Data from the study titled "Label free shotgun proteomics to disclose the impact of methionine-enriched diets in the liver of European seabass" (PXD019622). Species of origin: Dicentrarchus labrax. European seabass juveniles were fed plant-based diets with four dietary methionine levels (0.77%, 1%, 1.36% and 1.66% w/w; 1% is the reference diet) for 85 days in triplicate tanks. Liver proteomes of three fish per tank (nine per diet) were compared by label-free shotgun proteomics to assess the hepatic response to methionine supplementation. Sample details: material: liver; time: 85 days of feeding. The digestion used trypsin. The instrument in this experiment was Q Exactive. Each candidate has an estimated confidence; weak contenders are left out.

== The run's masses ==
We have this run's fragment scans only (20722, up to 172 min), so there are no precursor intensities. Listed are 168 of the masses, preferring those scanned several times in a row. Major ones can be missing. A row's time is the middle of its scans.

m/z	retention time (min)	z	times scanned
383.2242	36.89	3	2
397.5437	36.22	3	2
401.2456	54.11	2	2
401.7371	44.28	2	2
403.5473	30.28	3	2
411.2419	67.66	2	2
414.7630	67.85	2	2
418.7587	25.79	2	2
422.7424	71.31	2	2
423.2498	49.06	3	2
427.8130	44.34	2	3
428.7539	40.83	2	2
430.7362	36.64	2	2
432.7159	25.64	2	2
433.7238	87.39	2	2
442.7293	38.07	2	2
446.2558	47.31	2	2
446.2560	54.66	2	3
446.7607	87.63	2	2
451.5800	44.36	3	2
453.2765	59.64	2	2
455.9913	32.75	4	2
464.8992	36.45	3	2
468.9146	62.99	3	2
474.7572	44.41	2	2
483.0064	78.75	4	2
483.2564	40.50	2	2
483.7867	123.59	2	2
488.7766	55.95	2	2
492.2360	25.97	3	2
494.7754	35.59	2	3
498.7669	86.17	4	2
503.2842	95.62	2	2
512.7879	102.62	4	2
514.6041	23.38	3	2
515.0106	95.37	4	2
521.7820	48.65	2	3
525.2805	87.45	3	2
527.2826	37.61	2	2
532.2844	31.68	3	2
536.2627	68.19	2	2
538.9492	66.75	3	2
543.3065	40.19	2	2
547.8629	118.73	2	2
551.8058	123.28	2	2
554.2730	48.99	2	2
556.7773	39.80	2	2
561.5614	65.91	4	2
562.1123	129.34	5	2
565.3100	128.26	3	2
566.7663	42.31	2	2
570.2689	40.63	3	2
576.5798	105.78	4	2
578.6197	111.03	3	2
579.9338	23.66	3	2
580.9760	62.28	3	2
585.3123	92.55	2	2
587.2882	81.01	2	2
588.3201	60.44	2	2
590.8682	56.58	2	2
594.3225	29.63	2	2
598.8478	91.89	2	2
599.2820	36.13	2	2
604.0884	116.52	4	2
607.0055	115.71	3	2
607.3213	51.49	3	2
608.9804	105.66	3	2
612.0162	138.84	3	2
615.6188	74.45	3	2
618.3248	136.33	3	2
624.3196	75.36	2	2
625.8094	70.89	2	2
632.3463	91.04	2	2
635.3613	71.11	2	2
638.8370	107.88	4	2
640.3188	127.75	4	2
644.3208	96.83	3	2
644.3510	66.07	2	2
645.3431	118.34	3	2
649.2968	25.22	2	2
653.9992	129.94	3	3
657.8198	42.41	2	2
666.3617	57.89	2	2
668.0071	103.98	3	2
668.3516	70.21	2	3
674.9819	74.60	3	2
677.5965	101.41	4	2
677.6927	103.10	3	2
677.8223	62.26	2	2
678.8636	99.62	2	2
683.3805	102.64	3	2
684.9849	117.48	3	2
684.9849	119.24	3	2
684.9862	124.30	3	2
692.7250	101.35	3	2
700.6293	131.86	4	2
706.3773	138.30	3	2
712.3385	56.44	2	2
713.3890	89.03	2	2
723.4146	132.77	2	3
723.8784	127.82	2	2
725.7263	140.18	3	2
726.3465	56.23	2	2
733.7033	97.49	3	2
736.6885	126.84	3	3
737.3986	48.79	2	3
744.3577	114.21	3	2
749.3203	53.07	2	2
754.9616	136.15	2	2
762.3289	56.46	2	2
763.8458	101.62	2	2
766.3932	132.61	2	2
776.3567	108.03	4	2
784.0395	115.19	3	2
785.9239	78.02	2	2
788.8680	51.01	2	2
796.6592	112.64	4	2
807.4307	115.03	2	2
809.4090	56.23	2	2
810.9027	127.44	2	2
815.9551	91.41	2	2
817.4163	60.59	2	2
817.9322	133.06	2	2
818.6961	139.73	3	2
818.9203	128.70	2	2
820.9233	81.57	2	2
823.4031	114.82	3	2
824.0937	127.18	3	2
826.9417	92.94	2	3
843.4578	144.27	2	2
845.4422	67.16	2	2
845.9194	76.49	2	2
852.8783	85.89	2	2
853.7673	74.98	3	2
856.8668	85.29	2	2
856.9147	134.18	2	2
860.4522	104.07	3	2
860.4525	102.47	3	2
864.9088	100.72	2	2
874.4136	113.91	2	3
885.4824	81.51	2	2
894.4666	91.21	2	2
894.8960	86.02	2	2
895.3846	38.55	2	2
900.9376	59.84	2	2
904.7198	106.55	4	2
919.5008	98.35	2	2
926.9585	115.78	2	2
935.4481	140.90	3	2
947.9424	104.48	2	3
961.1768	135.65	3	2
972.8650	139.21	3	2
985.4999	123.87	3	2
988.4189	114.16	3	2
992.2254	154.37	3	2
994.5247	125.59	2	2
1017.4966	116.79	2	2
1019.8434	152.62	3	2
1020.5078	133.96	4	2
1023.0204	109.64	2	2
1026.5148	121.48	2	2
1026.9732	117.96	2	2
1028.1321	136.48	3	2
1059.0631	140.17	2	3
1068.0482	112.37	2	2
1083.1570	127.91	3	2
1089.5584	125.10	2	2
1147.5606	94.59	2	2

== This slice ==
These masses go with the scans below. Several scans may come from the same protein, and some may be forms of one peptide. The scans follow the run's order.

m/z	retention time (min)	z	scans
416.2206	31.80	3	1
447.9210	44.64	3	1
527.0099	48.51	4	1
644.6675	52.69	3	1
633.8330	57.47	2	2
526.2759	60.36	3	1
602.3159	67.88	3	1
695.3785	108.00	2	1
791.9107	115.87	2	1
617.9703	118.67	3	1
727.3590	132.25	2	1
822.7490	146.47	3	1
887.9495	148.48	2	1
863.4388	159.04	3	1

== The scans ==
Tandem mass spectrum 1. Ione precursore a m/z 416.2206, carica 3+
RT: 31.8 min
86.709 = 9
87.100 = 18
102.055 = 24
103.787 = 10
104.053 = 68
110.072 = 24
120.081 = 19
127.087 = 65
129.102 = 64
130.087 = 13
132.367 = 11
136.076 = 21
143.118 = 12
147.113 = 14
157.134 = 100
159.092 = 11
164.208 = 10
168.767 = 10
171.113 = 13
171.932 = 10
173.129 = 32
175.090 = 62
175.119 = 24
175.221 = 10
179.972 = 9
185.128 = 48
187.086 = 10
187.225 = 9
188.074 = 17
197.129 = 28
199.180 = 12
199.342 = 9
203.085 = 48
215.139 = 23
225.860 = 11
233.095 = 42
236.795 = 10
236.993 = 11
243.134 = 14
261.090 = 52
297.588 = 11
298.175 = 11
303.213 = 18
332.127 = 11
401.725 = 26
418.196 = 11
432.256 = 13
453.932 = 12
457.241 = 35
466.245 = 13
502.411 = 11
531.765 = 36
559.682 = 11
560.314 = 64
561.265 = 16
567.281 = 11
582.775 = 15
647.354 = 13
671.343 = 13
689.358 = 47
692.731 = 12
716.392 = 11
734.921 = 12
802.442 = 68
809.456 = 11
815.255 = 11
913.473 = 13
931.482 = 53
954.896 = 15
Peak annotations: 147.113: y1, 303.213: y2, 432.256: y3, 560.314: y4, 689.358: y5, 802.442: y6, 401.725: y6++, 931.482: y7, 466.245: y7++, 531.765: y8++, 567.281: y9++, 185.128: b2, 129.102: y1-H2O, 130.087: y1-NH3, 671.343: y5-H2O, 913.473: y7-H2O, 457.241: y7-H2O++, 157.134: a2, 175.090: int AM-CO, 203.085: int AM, 215.139: int EL-CO, 233.095: int ME-CO, 243.134: int EL, 261.090: int ME, 332.127: int AME, 102.055: Imm-E, 104.053: Imm-M
Sequence: LAMELEQERK
Confidence: high
Lower-ranked matches: none
Source protein: FERM domain-containing protein (LOC127378892, A0A8C4ILA5)

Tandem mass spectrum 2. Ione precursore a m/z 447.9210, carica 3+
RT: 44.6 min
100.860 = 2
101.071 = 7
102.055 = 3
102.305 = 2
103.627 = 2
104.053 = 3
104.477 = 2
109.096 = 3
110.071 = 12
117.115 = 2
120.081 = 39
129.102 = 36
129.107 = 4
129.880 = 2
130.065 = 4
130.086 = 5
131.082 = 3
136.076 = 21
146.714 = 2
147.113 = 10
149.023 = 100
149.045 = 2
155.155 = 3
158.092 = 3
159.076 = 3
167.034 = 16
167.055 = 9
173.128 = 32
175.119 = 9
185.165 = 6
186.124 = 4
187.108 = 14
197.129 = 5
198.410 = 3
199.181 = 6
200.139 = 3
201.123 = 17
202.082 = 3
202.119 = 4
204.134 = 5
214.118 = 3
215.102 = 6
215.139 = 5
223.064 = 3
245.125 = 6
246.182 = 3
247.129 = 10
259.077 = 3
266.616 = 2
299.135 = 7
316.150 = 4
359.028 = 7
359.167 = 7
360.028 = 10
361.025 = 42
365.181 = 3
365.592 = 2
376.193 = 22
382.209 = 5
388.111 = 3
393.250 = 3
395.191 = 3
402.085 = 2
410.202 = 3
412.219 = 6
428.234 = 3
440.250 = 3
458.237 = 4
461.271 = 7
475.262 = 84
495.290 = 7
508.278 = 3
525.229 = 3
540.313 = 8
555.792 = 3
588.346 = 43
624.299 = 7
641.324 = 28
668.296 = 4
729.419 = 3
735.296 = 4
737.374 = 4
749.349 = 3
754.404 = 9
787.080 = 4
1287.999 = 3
Peak annotations: 175.119: y1, 376.193: y3, 475.262: y4, 588.346: y5, 215.102: b2, 440.250: b4, 641.324: b6, 754.404: b7, 158.092: y1-NH3, 245.125: y2-NH3, 359.167: y3-NH3, 458.237: y4-NH3, 624.299: b6-NH3, 187.108: a2, 299.135: int PSN, 412.219: int PSNI
Sequence: DVKPSNILVNSR
Confidence: high
Lower-ranked matches: none
Source protein: Dual specificity mitogen-activated protein kinase kinase 2 (A0A8C4E8N9)

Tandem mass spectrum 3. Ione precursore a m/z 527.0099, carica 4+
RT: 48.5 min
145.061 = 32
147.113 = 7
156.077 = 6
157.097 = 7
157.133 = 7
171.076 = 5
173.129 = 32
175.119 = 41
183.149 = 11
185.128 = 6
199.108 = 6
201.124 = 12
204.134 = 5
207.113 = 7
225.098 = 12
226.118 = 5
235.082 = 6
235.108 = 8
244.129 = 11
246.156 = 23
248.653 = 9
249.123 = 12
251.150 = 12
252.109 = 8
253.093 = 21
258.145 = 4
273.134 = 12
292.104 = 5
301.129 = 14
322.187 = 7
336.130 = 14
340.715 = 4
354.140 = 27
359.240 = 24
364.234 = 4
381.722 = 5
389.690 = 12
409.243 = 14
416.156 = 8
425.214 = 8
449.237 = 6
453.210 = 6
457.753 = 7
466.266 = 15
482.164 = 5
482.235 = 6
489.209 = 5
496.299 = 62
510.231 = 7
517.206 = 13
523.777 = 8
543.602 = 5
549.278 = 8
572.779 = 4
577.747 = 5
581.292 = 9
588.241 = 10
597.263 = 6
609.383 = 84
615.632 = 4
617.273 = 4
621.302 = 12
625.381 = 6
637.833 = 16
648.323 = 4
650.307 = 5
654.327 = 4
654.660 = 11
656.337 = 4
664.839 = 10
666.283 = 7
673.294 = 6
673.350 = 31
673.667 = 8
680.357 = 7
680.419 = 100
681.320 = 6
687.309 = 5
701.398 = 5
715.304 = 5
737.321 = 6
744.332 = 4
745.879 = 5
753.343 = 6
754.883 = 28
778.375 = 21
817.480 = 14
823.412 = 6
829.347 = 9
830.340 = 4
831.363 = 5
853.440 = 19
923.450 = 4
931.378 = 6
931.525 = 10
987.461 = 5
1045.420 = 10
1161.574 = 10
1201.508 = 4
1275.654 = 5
Peak annotations: 175.119: y1, 246.156: y2, 359.240: y3, 496.299: y4, 248.653: y4++, 609.383: y5, 680.419: y6, 340.715: y6++, 817.480: y7, 409.243: y7++, 931.525: y8, 466.266: y8++, 523.777: y9++, 1161.574: y10, 581.292: y10++, 637.833: y11++, 673.350: y12++, 449.237: y12+++, 754.883: y13++, 823.412: y14++, 549.278: y14+++, 621.302: y16+++, 654.327: y17+++, 145.061: b2, 244.129: b3, 597.263: b6, 831.363: b8, 457.753: y8-NH3++, 572.779: y10-NH3++, 664.839: y12-NH3++, 745.879: y13-H2O++, 226.118: b3-H2O, 157.097: int GV, 157.133: int AL-CO, 173.129: int VT-CO, 185.128: int AL, 201.124: int VT, 207.113: int YA-CO, 225.098: int DH-CO, 235.108: int YA, 251.150: int LH, 252.109: int NH, 253.093: int DH, 258.145: int GVT, 273.134: int HY-CO, 301.129: int HY, 322.187: int HAL, 336.130: int TDH-H2O, 354.140: int TDH, 364.234: int LHL, 416.156: int DHY, 453.210: int VTDH, 482.164: int DDNH, 517.206: int TDHY
Sequence: SGVTDHYALDDNHALHLAR
Confidence: high
Lower-ranked matches: none
Source protein: Methylcrotonoyl-CoA carboxylase beta chain, mitochondrial (mccc2, A0A8C4H512)

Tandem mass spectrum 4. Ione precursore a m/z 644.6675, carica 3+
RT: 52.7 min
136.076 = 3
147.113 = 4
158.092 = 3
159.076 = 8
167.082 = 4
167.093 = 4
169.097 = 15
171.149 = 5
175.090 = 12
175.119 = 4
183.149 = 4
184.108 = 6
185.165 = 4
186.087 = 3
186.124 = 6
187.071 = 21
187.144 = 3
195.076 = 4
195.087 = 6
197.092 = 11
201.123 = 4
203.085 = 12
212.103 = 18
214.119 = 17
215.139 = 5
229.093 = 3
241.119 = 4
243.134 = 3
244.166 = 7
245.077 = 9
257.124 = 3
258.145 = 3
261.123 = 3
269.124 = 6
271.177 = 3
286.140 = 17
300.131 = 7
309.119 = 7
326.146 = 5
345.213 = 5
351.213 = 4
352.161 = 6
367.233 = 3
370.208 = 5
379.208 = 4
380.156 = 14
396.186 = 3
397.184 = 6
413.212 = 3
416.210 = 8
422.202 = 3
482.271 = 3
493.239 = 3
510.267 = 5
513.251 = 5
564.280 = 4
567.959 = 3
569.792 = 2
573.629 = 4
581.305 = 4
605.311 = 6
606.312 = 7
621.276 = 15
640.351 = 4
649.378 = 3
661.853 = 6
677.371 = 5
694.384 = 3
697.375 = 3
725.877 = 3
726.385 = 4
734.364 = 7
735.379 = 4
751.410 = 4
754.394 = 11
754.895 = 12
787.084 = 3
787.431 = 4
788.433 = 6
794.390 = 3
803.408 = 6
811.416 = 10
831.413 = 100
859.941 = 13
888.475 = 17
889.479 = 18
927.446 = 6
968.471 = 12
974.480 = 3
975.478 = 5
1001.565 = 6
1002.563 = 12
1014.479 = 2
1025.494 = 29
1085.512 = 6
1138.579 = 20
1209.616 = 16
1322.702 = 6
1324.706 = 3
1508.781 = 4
Peak annotations: 175.119: y1, 621.276: y6, 734.364: y7, 831.413: y8, 416.210: y8++, 968.471: y9, 1025.494: y10, 513.251: y10++, 1138.579: y11, 569.792: y11++, 1209.616: y12, 605.311: y12++, 1322.702: y13, 661.853: y13++, 697.375: y14++, 725.877: y15++, 754.394: y16++, 811.416: y17++, 859.941: y18++, 573.629: y18+++, 214.119: b2, 158.092: y1-NH3, 197.092: b2-NH3, 186.124: a2, 159.076: int TG, 167.093: int GH-CO, 184.108: int NP-CO, 186.087: int GGA, 195.087: int GH, 212.103: int NP, 229.093: int NGG, 269.124: int PNG, 300.131: int NGGA, 326.146: int NPN, 379.208: int ALGH, 397.184: int PNGGA, 510.267: int PNGGAI, 726.385: y15++ iso1, 754.895: y16++ iso1
Sequence: VNPNGGAIALGHPLGC(cam)TGAR
Confidence: high
Lower-ranked matches: none
Source protein: 3-ketoacyl-CoA thiolase B, peroxisomal (A0A8P4GCH1)
Probably mixed in: DAVITSNGALTPK/2 at m/z 643.85, with 147.113: y1, 187.071: b2, 244.166: y2, 286.140: b3, 345.213: y3, 787.431: y8, 888.475: y9, 1001.565: y10

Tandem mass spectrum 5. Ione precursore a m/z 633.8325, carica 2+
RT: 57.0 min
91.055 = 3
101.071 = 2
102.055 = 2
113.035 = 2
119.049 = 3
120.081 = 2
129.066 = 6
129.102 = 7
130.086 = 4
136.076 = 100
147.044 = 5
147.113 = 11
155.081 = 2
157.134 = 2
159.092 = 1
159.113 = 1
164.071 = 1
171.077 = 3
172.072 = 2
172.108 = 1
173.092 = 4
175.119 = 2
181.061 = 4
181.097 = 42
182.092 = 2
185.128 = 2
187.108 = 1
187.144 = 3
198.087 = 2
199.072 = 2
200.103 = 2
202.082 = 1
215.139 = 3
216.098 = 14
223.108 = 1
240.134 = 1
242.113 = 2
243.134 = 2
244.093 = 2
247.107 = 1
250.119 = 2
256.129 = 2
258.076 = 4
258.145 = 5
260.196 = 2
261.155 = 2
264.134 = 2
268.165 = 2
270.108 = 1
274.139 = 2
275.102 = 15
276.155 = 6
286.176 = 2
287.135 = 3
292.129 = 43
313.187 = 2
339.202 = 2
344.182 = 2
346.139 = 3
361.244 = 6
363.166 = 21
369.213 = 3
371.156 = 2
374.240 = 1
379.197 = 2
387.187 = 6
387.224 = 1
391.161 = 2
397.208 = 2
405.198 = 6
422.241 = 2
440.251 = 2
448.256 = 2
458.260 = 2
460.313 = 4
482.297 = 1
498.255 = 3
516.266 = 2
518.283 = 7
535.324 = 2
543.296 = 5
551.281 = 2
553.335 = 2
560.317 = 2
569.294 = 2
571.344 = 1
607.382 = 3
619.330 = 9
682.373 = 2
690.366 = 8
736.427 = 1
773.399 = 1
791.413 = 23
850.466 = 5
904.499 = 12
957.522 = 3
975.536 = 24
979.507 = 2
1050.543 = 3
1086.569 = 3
Peak annotations: 147.113: y1, 276.155: y2, 405.198: y3, 518.283: y4, 619.330: y5, 690.366: y6, 791.413: y7, 904.499: y8, 975.536: y9, 292.129: b2, 363.166: b3, 129.102: y1-H2O, 130.086: y1-NH3, 258.145: y2-H2O, 387.187: y3-H2O, 773.399: y7-H2O, 957.522: y9-H2O, 1086.569: y10-NH3, 543.296: y10-H2O++, 275.102: b2-NH3, 346.139: b3-NH3, 264.134: a2, 155.081: int TA-H2O, 157.134: int AI-CO, 172.108: int QA-CO, 173.092: int TA, 185.128: int AI, 187.144: int IT-CO, 200.103: int QA, 215.139: int IT, 243.134: int LE, 256.129: int TAT-H2O, 268.165: int AIT-H2O, 274.139: int TAT, 286.176: int AIT, 313.187: int QAI, 344.182: int TLE, 387.224: int ITAT, 101.071: Imm-Q, 102.055: Imm-E, 136.076: Imm-Y
Sequence: YQAITATLEEK
Confidence: high
Lower-ranked matches: none
Source protein: Large ribosomal subunit protein uL13 (A0A8C4DAL9)

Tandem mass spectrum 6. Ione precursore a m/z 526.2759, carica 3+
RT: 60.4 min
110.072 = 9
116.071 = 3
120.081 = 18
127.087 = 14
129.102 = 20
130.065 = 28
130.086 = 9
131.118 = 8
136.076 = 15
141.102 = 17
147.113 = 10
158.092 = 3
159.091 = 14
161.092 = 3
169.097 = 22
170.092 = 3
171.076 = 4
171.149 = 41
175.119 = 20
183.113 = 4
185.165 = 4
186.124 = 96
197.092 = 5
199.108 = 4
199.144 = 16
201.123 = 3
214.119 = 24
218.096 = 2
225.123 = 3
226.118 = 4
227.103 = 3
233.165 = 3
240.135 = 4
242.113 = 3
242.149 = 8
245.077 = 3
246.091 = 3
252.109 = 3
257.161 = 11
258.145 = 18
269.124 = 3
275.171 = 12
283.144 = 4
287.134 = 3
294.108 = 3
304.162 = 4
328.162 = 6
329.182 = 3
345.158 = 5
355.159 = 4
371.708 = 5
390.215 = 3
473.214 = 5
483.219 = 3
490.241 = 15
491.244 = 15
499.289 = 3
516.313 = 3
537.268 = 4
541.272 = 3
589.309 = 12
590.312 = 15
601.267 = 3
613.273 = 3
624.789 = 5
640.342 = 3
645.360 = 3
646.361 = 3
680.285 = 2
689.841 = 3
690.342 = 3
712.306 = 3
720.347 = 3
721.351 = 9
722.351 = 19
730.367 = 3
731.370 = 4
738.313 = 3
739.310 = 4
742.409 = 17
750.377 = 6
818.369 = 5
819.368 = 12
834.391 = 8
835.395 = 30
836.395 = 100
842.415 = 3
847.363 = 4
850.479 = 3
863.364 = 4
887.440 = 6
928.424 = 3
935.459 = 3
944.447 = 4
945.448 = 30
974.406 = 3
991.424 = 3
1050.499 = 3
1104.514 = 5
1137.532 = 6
Peak annotations: 147.113: y1, 275.171: y2, 537.268: y4, 750.377: y6, 887.440: y7, 1050.499: y8, 1137.532: y9, 689.841: y11++, 199.144: b2, 129.102: y1-H2O, 130.086: y1-NH3, 257.161: y2-H2O, 258.145: y2-NH3, 624.789: y10-NH3++, 730.367: y12-H2O++, 171.149: a2, 110.072: Imm-H, 120.081: Imm-F, 136.076: Imm-Y, 690.342: y11++ iso1
Sequence: VVLQSYHNVFDQK
Confidence: high
Lower-ranked matches: none
Source protein: Beta-glucuronidase (LOC127364020, A0A8C4ESW4)

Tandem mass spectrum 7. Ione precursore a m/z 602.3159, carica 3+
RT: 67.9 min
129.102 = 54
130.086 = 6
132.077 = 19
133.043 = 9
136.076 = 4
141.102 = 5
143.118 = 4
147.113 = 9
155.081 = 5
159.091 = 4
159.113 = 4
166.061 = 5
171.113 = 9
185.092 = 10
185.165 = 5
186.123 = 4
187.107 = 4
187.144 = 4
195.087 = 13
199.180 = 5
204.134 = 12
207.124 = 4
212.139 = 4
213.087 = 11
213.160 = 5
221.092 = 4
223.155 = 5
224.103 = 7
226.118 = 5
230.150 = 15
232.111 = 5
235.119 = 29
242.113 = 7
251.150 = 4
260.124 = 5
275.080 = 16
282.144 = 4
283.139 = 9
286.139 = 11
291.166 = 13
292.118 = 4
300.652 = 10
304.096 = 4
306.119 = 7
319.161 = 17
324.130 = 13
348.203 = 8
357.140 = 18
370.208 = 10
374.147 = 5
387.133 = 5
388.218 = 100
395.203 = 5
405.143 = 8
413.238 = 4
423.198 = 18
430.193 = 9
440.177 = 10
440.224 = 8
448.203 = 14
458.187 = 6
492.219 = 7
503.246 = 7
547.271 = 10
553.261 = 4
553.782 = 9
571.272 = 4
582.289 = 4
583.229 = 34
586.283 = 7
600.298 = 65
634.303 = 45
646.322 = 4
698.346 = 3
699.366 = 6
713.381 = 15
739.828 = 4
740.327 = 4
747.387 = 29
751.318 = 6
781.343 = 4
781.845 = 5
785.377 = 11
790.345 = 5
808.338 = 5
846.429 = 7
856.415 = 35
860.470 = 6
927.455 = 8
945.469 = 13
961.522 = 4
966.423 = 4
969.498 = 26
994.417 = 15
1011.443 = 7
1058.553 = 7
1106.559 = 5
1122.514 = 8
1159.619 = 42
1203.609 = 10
Peak annotations: none made
Sequence: no peptide assigned

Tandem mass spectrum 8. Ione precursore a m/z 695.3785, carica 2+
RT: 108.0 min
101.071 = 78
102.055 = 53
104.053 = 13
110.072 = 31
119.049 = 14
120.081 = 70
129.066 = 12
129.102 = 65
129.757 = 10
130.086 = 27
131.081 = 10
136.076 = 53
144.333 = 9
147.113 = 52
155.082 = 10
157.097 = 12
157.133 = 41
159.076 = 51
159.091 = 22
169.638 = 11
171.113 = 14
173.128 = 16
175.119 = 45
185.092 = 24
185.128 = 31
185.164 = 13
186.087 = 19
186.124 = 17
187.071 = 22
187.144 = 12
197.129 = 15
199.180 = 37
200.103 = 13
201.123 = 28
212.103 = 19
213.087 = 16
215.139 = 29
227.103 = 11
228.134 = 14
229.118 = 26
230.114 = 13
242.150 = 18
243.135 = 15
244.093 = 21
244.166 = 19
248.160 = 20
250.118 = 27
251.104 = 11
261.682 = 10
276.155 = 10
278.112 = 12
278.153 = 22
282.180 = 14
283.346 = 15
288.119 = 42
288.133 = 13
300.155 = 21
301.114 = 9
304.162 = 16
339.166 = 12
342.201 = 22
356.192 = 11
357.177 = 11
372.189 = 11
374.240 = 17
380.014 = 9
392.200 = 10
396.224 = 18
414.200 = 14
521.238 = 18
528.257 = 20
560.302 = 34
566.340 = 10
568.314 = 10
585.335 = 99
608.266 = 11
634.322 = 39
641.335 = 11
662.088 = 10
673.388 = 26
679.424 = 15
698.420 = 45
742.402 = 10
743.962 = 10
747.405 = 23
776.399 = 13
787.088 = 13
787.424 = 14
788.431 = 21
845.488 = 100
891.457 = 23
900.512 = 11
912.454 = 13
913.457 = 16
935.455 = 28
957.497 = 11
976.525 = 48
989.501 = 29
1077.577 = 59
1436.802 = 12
Peak annotations: 175.119: y1, 304.162: y2, 585.335: y5, 698.420: y6, 845.488: y7, 976.525: y8, 1077.577: y9, 185.128: b2, 568.314: y5-NH3, 396.224: b4-H2O, 787.424: b7-H2O, 157.133: a2, 282.180: int PLA, 392.200: int MFL, 101.071: Imm-Q, 102.055: Imm-E, 104.053: Imm-M, 120.081: Imm-F
Sequence: LAQTMFLPLAER
Confidence: high
Lower-ranked matches: none
Source protein: N-alpha-acetyltransferase 25, NatB auxiliary subunit (naa25, A0A8P4KFQ0)

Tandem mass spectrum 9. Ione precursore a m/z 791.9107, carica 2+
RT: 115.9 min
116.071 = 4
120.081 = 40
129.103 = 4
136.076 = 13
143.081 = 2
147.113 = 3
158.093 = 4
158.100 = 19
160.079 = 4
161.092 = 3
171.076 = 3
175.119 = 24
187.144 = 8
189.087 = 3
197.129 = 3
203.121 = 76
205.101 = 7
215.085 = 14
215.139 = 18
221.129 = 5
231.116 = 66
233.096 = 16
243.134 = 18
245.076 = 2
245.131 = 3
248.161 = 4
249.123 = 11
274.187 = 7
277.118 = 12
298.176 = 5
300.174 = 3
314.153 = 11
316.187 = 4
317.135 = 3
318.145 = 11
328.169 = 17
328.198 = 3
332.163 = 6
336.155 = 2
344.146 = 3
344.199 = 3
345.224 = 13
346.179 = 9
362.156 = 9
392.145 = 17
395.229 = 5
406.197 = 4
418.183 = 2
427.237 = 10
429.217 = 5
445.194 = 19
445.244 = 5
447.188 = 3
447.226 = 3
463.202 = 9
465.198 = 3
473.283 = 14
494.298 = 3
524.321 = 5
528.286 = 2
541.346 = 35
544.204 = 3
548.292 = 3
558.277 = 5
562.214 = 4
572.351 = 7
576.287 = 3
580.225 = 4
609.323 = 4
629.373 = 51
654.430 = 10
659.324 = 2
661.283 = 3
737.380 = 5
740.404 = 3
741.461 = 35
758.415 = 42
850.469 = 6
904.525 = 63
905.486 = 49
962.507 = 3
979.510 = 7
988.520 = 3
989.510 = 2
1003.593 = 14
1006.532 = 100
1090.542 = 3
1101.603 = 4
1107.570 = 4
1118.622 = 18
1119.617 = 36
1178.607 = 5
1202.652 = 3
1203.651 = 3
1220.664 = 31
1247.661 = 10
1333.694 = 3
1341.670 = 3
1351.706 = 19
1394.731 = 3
Peak annotations: 175.119: y1, 345.224: y3, 541.346: y5, 654.430: y6, 741.461: y7, 904.525: y8, 1003.593: y9, 1118.622: y10, 1247.661: y11, 1394.731: y12, 189.087: b2, 336.155: b3, 465.198: b4, 580.225: b5, 158.093: y1-NH3, 328.198: y3-NH3, 524.321: y5-NH3, 1101.603: y10-NH3, 171.076: b2-H2O, 318.145: b3-H2O, 447.188: b4-H2O, 562.214: b5-H2O, 661.283: b6-H2O, 161.092: a2, 298.176: int SLP, 344.146: int EDV, 392.145: int FED, 120.081: Imm-F, 136.076: Imm-Y
Sequence: STFEDVYSLPVGIR
Confidence: high
Lower-ranked matches: none
Source protein: Beta-glucuronidase (LOC127364020, A0A8C4ESW4)
Probably mixed in: MVMTLTFEGVQAVR/2 at m/z 791.41, with 231.116: b2, 274.187: y2, 362.156: b3, 463.202: b4, 473.283: y4, 572.351: y5, 576.287: b5, 629.373: y6, 758.415: y7, 905.486: y8, 1006.532: y9, 1119.617: y10, 1220.664: y11, 1351.706: y12

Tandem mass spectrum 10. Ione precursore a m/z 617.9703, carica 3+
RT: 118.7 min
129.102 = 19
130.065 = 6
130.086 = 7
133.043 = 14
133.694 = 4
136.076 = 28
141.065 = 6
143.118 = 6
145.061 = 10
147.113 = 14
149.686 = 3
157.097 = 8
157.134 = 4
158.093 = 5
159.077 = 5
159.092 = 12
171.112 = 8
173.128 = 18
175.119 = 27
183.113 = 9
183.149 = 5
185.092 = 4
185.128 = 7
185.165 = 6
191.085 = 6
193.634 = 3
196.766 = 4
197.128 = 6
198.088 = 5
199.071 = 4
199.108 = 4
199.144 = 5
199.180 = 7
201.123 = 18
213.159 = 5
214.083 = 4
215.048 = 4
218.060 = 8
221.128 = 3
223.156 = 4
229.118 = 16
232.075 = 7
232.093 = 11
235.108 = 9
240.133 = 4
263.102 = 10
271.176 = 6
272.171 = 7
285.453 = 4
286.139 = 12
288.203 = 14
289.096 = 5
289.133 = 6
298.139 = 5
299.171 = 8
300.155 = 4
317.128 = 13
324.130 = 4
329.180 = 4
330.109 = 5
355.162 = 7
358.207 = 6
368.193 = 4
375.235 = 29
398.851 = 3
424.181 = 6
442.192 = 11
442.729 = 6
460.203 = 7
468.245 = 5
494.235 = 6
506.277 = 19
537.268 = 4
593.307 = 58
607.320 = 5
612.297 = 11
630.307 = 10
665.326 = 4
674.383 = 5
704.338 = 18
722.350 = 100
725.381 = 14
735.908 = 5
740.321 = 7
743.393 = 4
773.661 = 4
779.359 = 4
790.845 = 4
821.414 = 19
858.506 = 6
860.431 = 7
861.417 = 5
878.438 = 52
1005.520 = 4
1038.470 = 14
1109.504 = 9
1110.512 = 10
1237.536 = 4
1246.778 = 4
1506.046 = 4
Peak annotations: 175.119: y1, 288.203: y2, 375.235: y3, 506.277: y4, 593.307: y5, 722.350: y6, 821.414: y7, 878.438: y8, 1038.470: y9, 1109.504: y10, 145.061: b2, 232.093: b3, 460.203: b5, 630.307: b7, 743.393: b8, 158.093: y1-NH3, 271.176: y2-NH3, 358.207: y3-NH3, 704.338: y6-H2O, 860.431: y8-H2O, 861.417: y8-NH3, 214.083: b3-H2O, 442.192: b5-H2O, 725.381: b8-H2O, 612.297: precursor-NH3+++, 129.102: int GV-CO, 143.118: int LG-CO, 157.097: int GV, 157.134: int LA-CO, 171.112: int LG, 173.128: int SI-CO, 183.113: int SI-H2O, 185.128: int LA, 201.123: int SI, 218.060: int C(cam)G, 229.118: int ID, 232.075: int AC(cam), 286.139: int DLG, 289.096: int AC(cam)G, 317.128: int C(cam)GV, 133.043: Imm-C(cam), 1110.512: y10 iso1
Sequence: SGSIDLGLAC(cam)GVESMSLR
Confidence: high
Lower-ranked matches: none
Source protein: 3-ketoacyl-CoA thiolase B, peroxisomal (A0A8P4GCH1)

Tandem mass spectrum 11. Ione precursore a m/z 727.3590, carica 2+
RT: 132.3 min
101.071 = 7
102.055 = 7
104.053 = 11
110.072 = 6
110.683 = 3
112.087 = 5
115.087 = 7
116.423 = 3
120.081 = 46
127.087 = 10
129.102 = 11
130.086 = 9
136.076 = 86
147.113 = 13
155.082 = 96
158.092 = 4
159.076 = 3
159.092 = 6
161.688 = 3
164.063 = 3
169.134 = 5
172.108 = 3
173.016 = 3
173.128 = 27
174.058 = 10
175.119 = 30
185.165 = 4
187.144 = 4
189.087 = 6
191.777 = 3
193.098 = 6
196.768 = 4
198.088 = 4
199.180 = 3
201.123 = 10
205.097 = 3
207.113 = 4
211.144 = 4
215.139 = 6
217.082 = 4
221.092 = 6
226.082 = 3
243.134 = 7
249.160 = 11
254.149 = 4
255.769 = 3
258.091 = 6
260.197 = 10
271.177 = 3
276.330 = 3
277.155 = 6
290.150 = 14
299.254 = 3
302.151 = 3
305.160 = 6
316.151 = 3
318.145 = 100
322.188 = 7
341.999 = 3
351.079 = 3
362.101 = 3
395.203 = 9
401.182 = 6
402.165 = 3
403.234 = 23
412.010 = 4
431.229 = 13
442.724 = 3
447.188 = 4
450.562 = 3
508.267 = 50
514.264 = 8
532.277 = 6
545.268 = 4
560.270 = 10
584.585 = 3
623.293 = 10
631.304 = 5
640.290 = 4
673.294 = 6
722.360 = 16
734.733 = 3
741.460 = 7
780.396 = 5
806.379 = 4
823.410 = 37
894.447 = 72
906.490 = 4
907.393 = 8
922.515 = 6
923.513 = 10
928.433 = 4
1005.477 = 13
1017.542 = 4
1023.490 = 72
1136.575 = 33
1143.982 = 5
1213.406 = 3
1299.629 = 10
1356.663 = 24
Peak annotations: none made
Sequence: unidentified

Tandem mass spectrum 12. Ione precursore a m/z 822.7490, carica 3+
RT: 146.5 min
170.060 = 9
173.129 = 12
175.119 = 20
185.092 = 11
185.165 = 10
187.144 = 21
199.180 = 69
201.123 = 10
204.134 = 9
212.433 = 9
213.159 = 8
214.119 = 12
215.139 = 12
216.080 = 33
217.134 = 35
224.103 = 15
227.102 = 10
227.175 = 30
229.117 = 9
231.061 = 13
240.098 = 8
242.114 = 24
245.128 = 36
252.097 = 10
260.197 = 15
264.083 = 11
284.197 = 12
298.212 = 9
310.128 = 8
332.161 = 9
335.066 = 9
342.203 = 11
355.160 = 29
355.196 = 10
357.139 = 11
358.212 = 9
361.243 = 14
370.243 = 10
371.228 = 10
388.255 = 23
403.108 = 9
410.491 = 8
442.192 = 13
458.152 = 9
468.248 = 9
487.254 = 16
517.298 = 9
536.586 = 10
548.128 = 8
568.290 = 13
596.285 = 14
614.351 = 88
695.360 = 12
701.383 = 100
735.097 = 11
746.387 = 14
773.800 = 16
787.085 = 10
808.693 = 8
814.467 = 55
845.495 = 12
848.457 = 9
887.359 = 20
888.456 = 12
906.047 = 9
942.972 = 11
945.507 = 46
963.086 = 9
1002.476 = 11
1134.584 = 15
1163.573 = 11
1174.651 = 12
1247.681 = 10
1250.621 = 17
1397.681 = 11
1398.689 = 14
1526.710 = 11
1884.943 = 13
Peak annotations: 204.134: y2, 746.387: y6, 888.456: y8, 1163.573: y10, 1250.621: y11, 1397.681: y12, 1526.710: y13, 227.175: b2, 342.203: b3, 199.180: a2, 1398.689: y12 iso1
Sequence: LLDPGSPFLEFSQFAAHELYGK
Confidence: fairly high
Lower-ranked matches: none
Source protein: Methylcrotonoyl-CoA carboxylase beta chain, mitochondrial (mccc2, A0A8C4H512)

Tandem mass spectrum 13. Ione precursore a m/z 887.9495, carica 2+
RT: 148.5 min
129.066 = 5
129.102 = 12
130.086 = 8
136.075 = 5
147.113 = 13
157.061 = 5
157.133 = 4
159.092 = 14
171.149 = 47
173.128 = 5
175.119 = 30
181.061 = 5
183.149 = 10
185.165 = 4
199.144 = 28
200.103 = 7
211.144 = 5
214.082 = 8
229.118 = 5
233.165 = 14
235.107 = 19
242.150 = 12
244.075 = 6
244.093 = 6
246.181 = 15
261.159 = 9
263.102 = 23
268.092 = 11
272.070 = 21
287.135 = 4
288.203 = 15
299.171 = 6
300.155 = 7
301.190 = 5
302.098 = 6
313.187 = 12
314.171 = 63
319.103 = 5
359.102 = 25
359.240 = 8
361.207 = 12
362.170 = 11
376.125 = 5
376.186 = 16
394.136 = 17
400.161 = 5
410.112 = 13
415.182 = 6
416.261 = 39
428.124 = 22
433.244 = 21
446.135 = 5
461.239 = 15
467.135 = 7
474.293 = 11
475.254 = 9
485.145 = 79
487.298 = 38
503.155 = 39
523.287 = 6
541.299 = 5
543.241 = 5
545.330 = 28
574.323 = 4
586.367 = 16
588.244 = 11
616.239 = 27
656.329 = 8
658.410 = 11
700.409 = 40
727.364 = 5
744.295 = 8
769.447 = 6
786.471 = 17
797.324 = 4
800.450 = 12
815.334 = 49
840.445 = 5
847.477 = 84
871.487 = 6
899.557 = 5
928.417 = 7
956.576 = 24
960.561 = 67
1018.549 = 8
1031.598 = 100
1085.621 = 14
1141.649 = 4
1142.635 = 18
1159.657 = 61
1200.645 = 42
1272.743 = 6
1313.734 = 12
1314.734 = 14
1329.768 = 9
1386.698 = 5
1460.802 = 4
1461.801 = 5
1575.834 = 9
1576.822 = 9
Peak annotations: 175.119: y1, 288.203: y2, 359.240: y3, 416.261: y4, 487.298: y5, 586.367: y6, 700.409: y7, 847.477: y8, 960.561: y9, 1031.598: y10, 1159.657: y11, 1272.743: y12, 1329.768: y13, 272.070: b2, 359.102: b3, 446.135: b4, 503.155: b5, 616.239: b6, 744.295: b7, 815.334: b8, 928.417: b9, 1142.635: y11-NH3, 428.124: b4-H2O, 485.145: b5-H2O, 797.324: b8-H2O, 244.075: a2, 588.244: a6, 129.066: int AG, 200.103: int QA, 233.165: int LF-CO, 242.150: int LQ, 261.159: int LF, 299.171: int GLQ, 313.187: int LQA
Sequence: (pyro)-QC(cam)SSGLQALFNVAGAIR
Confidence: high
Lower-ranked matches: none
Source protein: 3-ketoacyl-CoA thiolase B, peroxisomal (A0A8P4GCH1)

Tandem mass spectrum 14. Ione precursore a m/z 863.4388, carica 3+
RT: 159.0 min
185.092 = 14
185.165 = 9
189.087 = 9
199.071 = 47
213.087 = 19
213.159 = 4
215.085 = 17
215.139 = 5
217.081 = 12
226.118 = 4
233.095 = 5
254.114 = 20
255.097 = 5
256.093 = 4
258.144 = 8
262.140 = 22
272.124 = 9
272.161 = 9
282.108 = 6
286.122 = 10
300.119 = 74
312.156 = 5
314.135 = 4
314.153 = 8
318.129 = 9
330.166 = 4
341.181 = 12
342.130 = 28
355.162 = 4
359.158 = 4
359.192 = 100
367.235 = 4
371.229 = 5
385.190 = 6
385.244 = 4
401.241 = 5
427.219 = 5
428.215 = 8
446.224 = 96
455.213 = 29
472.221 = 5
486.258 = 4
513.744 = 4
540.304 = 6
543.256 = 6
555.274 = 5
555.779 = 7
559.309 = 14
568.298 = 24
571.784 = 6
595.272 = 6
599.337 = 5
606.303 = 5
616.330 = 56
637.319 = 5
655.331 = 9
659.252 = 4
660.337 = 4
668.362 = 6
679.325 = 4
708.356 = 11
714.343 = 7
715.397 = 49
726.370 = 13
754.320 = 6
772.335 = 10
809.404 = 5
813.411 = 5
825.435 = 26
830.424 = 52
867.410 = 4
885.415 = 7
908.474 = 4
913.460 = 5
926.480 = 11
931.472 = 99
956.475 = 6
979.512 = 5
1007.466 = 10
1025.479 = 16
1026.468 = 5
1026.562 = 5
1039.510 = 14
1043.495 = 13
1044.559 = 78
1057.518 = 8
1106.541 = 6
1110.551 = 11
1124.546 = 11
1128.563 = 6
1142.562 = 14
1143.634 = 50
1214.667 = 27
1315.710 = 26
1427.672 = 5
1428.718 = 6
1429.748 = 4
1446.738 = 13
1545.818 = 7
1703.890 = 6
Peak annotations: 262.140: y2, 359.192: y3, 446.224: y4, 559.309: y5, 616.330: y6, 715.397: y7, 830.424: y8, 931.472: y9, 1044.559: y10, 1143.634: y11, 1214.667: y12, 1315.710: y13, 1446.738: y14, 1545.818: y15, 1703.890: y17, 217.081: b2, 318.129: b3, 659.252: b6, 772.335: b7, 885.415: b8, 1043.495: b10, 1142.562: b11, 341.181: y3-H2O, 428.215: y4-H2O, 913.460: y9-H2O, 199.071: b2-H2O, 300.119: b3-H2O, 754.320: b7-H2O, 867.410: b8-H2O, 1025.479: b10-H2O, 1124.546: b11-H2O, 1427.672: b14-H2O, 189.087: a2, 185.092: int SP, 185.165: int VL-CO, 213.087: int PD, 213.159: int VL, 215.085: int MT-H2O, 215.139: int LT, 233.095: int MT, 258.144: int SAV, 272.124: int DVG, 272.161: int LSA, 312.156: int LTD-H2O, 314.135: int TPD, 330.166: int LTD, 342.130: int PDE, 371.229: int LSAV, 385.244: int LLSA, 455.213: int PDEL, 568.298: int PDELL, 655.331: int PDELLS
Sequence: DTTPDELLSAVMTAVLTDVGLSPDK
Confidence: high
Lower-ranked matches: none
Source protein: 3-ketoacyl-CoA thiolase B, peroxisomal (A0A8P4GCH1)

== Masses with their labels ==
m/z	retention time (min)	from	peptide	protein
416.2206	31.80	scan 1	LAMELEQERK	FERM domain-containing protein (A0A8C4ILA5)
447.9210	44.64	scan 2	DVKPSNILVNSR	Dual specificity mitogen-activated protein kinase kinase 2 (A0A8C4E8N9)
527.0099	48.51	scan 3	SGVTDHYALDDNHALHLAR	mccc2
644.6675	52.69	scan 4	VNPNGGAIALGHPLGC(cam)TGAR	3-ketoacyl-CoA thiolase B, peroxisomal (A0A8P4GCH1)
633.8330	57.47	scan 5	YQAITATLEEK	Large ribosomal subunit protein uL13 (A0A8C4DAL9)
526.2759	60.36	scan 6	VVLQSYHNVFDQK	Beta-glucuronidase (A0A8C4ESW4)
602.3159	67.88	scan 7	unassigned	-
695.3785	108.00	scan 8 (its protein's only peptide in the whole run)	LAQTMFLPLAER	naa25 (rests on one peptide)
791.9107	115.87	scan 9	STFEDVYSLPVGIR	Beta-glucuronidase (A0A8C4ESW4)
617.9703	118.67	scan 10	SGSIDLGLAC(cam)GVESMSLR	3-ketoacyl-CoA thiolase B, peroxisomal (A0A8P4GCH1)
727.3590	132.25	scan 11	unassigned	-
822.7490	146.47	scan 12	LLDPGSPFLEFSQFAAHELYGK	mccc2
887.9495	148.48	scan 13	(pyro)-QC(cam)SSGLQALFNVAGAIR	3-ketoacyl-CoA thiolase B, peroxisomal (A0A8P4GCH1)
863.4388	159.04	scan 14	DTTPDELLSAVMTAVLTDVGLSPDK	3-ketoacyl-CoA thiolase B, peroxisomal (A0A8P4GCH1)

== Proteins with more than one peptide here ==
- Scans 3 and 12: 2 peptides of Methylcrotonoyl-CoA carboxylase beta chain, mitochondrial (mccc2, A0A8C4H512). These scans cover residues 91-112 and 271-289 of its 564 residues.
- Scans 4, 10, 13 and 14: 4 peptides of 3-ketoacyl-CoA thiolase B, peroxisomal (A0A8P4GCH1). These scans cover residues 64-88, 120-154 and 364-383 of its 422 residues.
- Scans 6 and 9: 2 peptides of Beta-glucuronidase (LOC127364020, A0A8C4ESW4). These scans cover residues 324-337 and 574-586 of its 656 residues.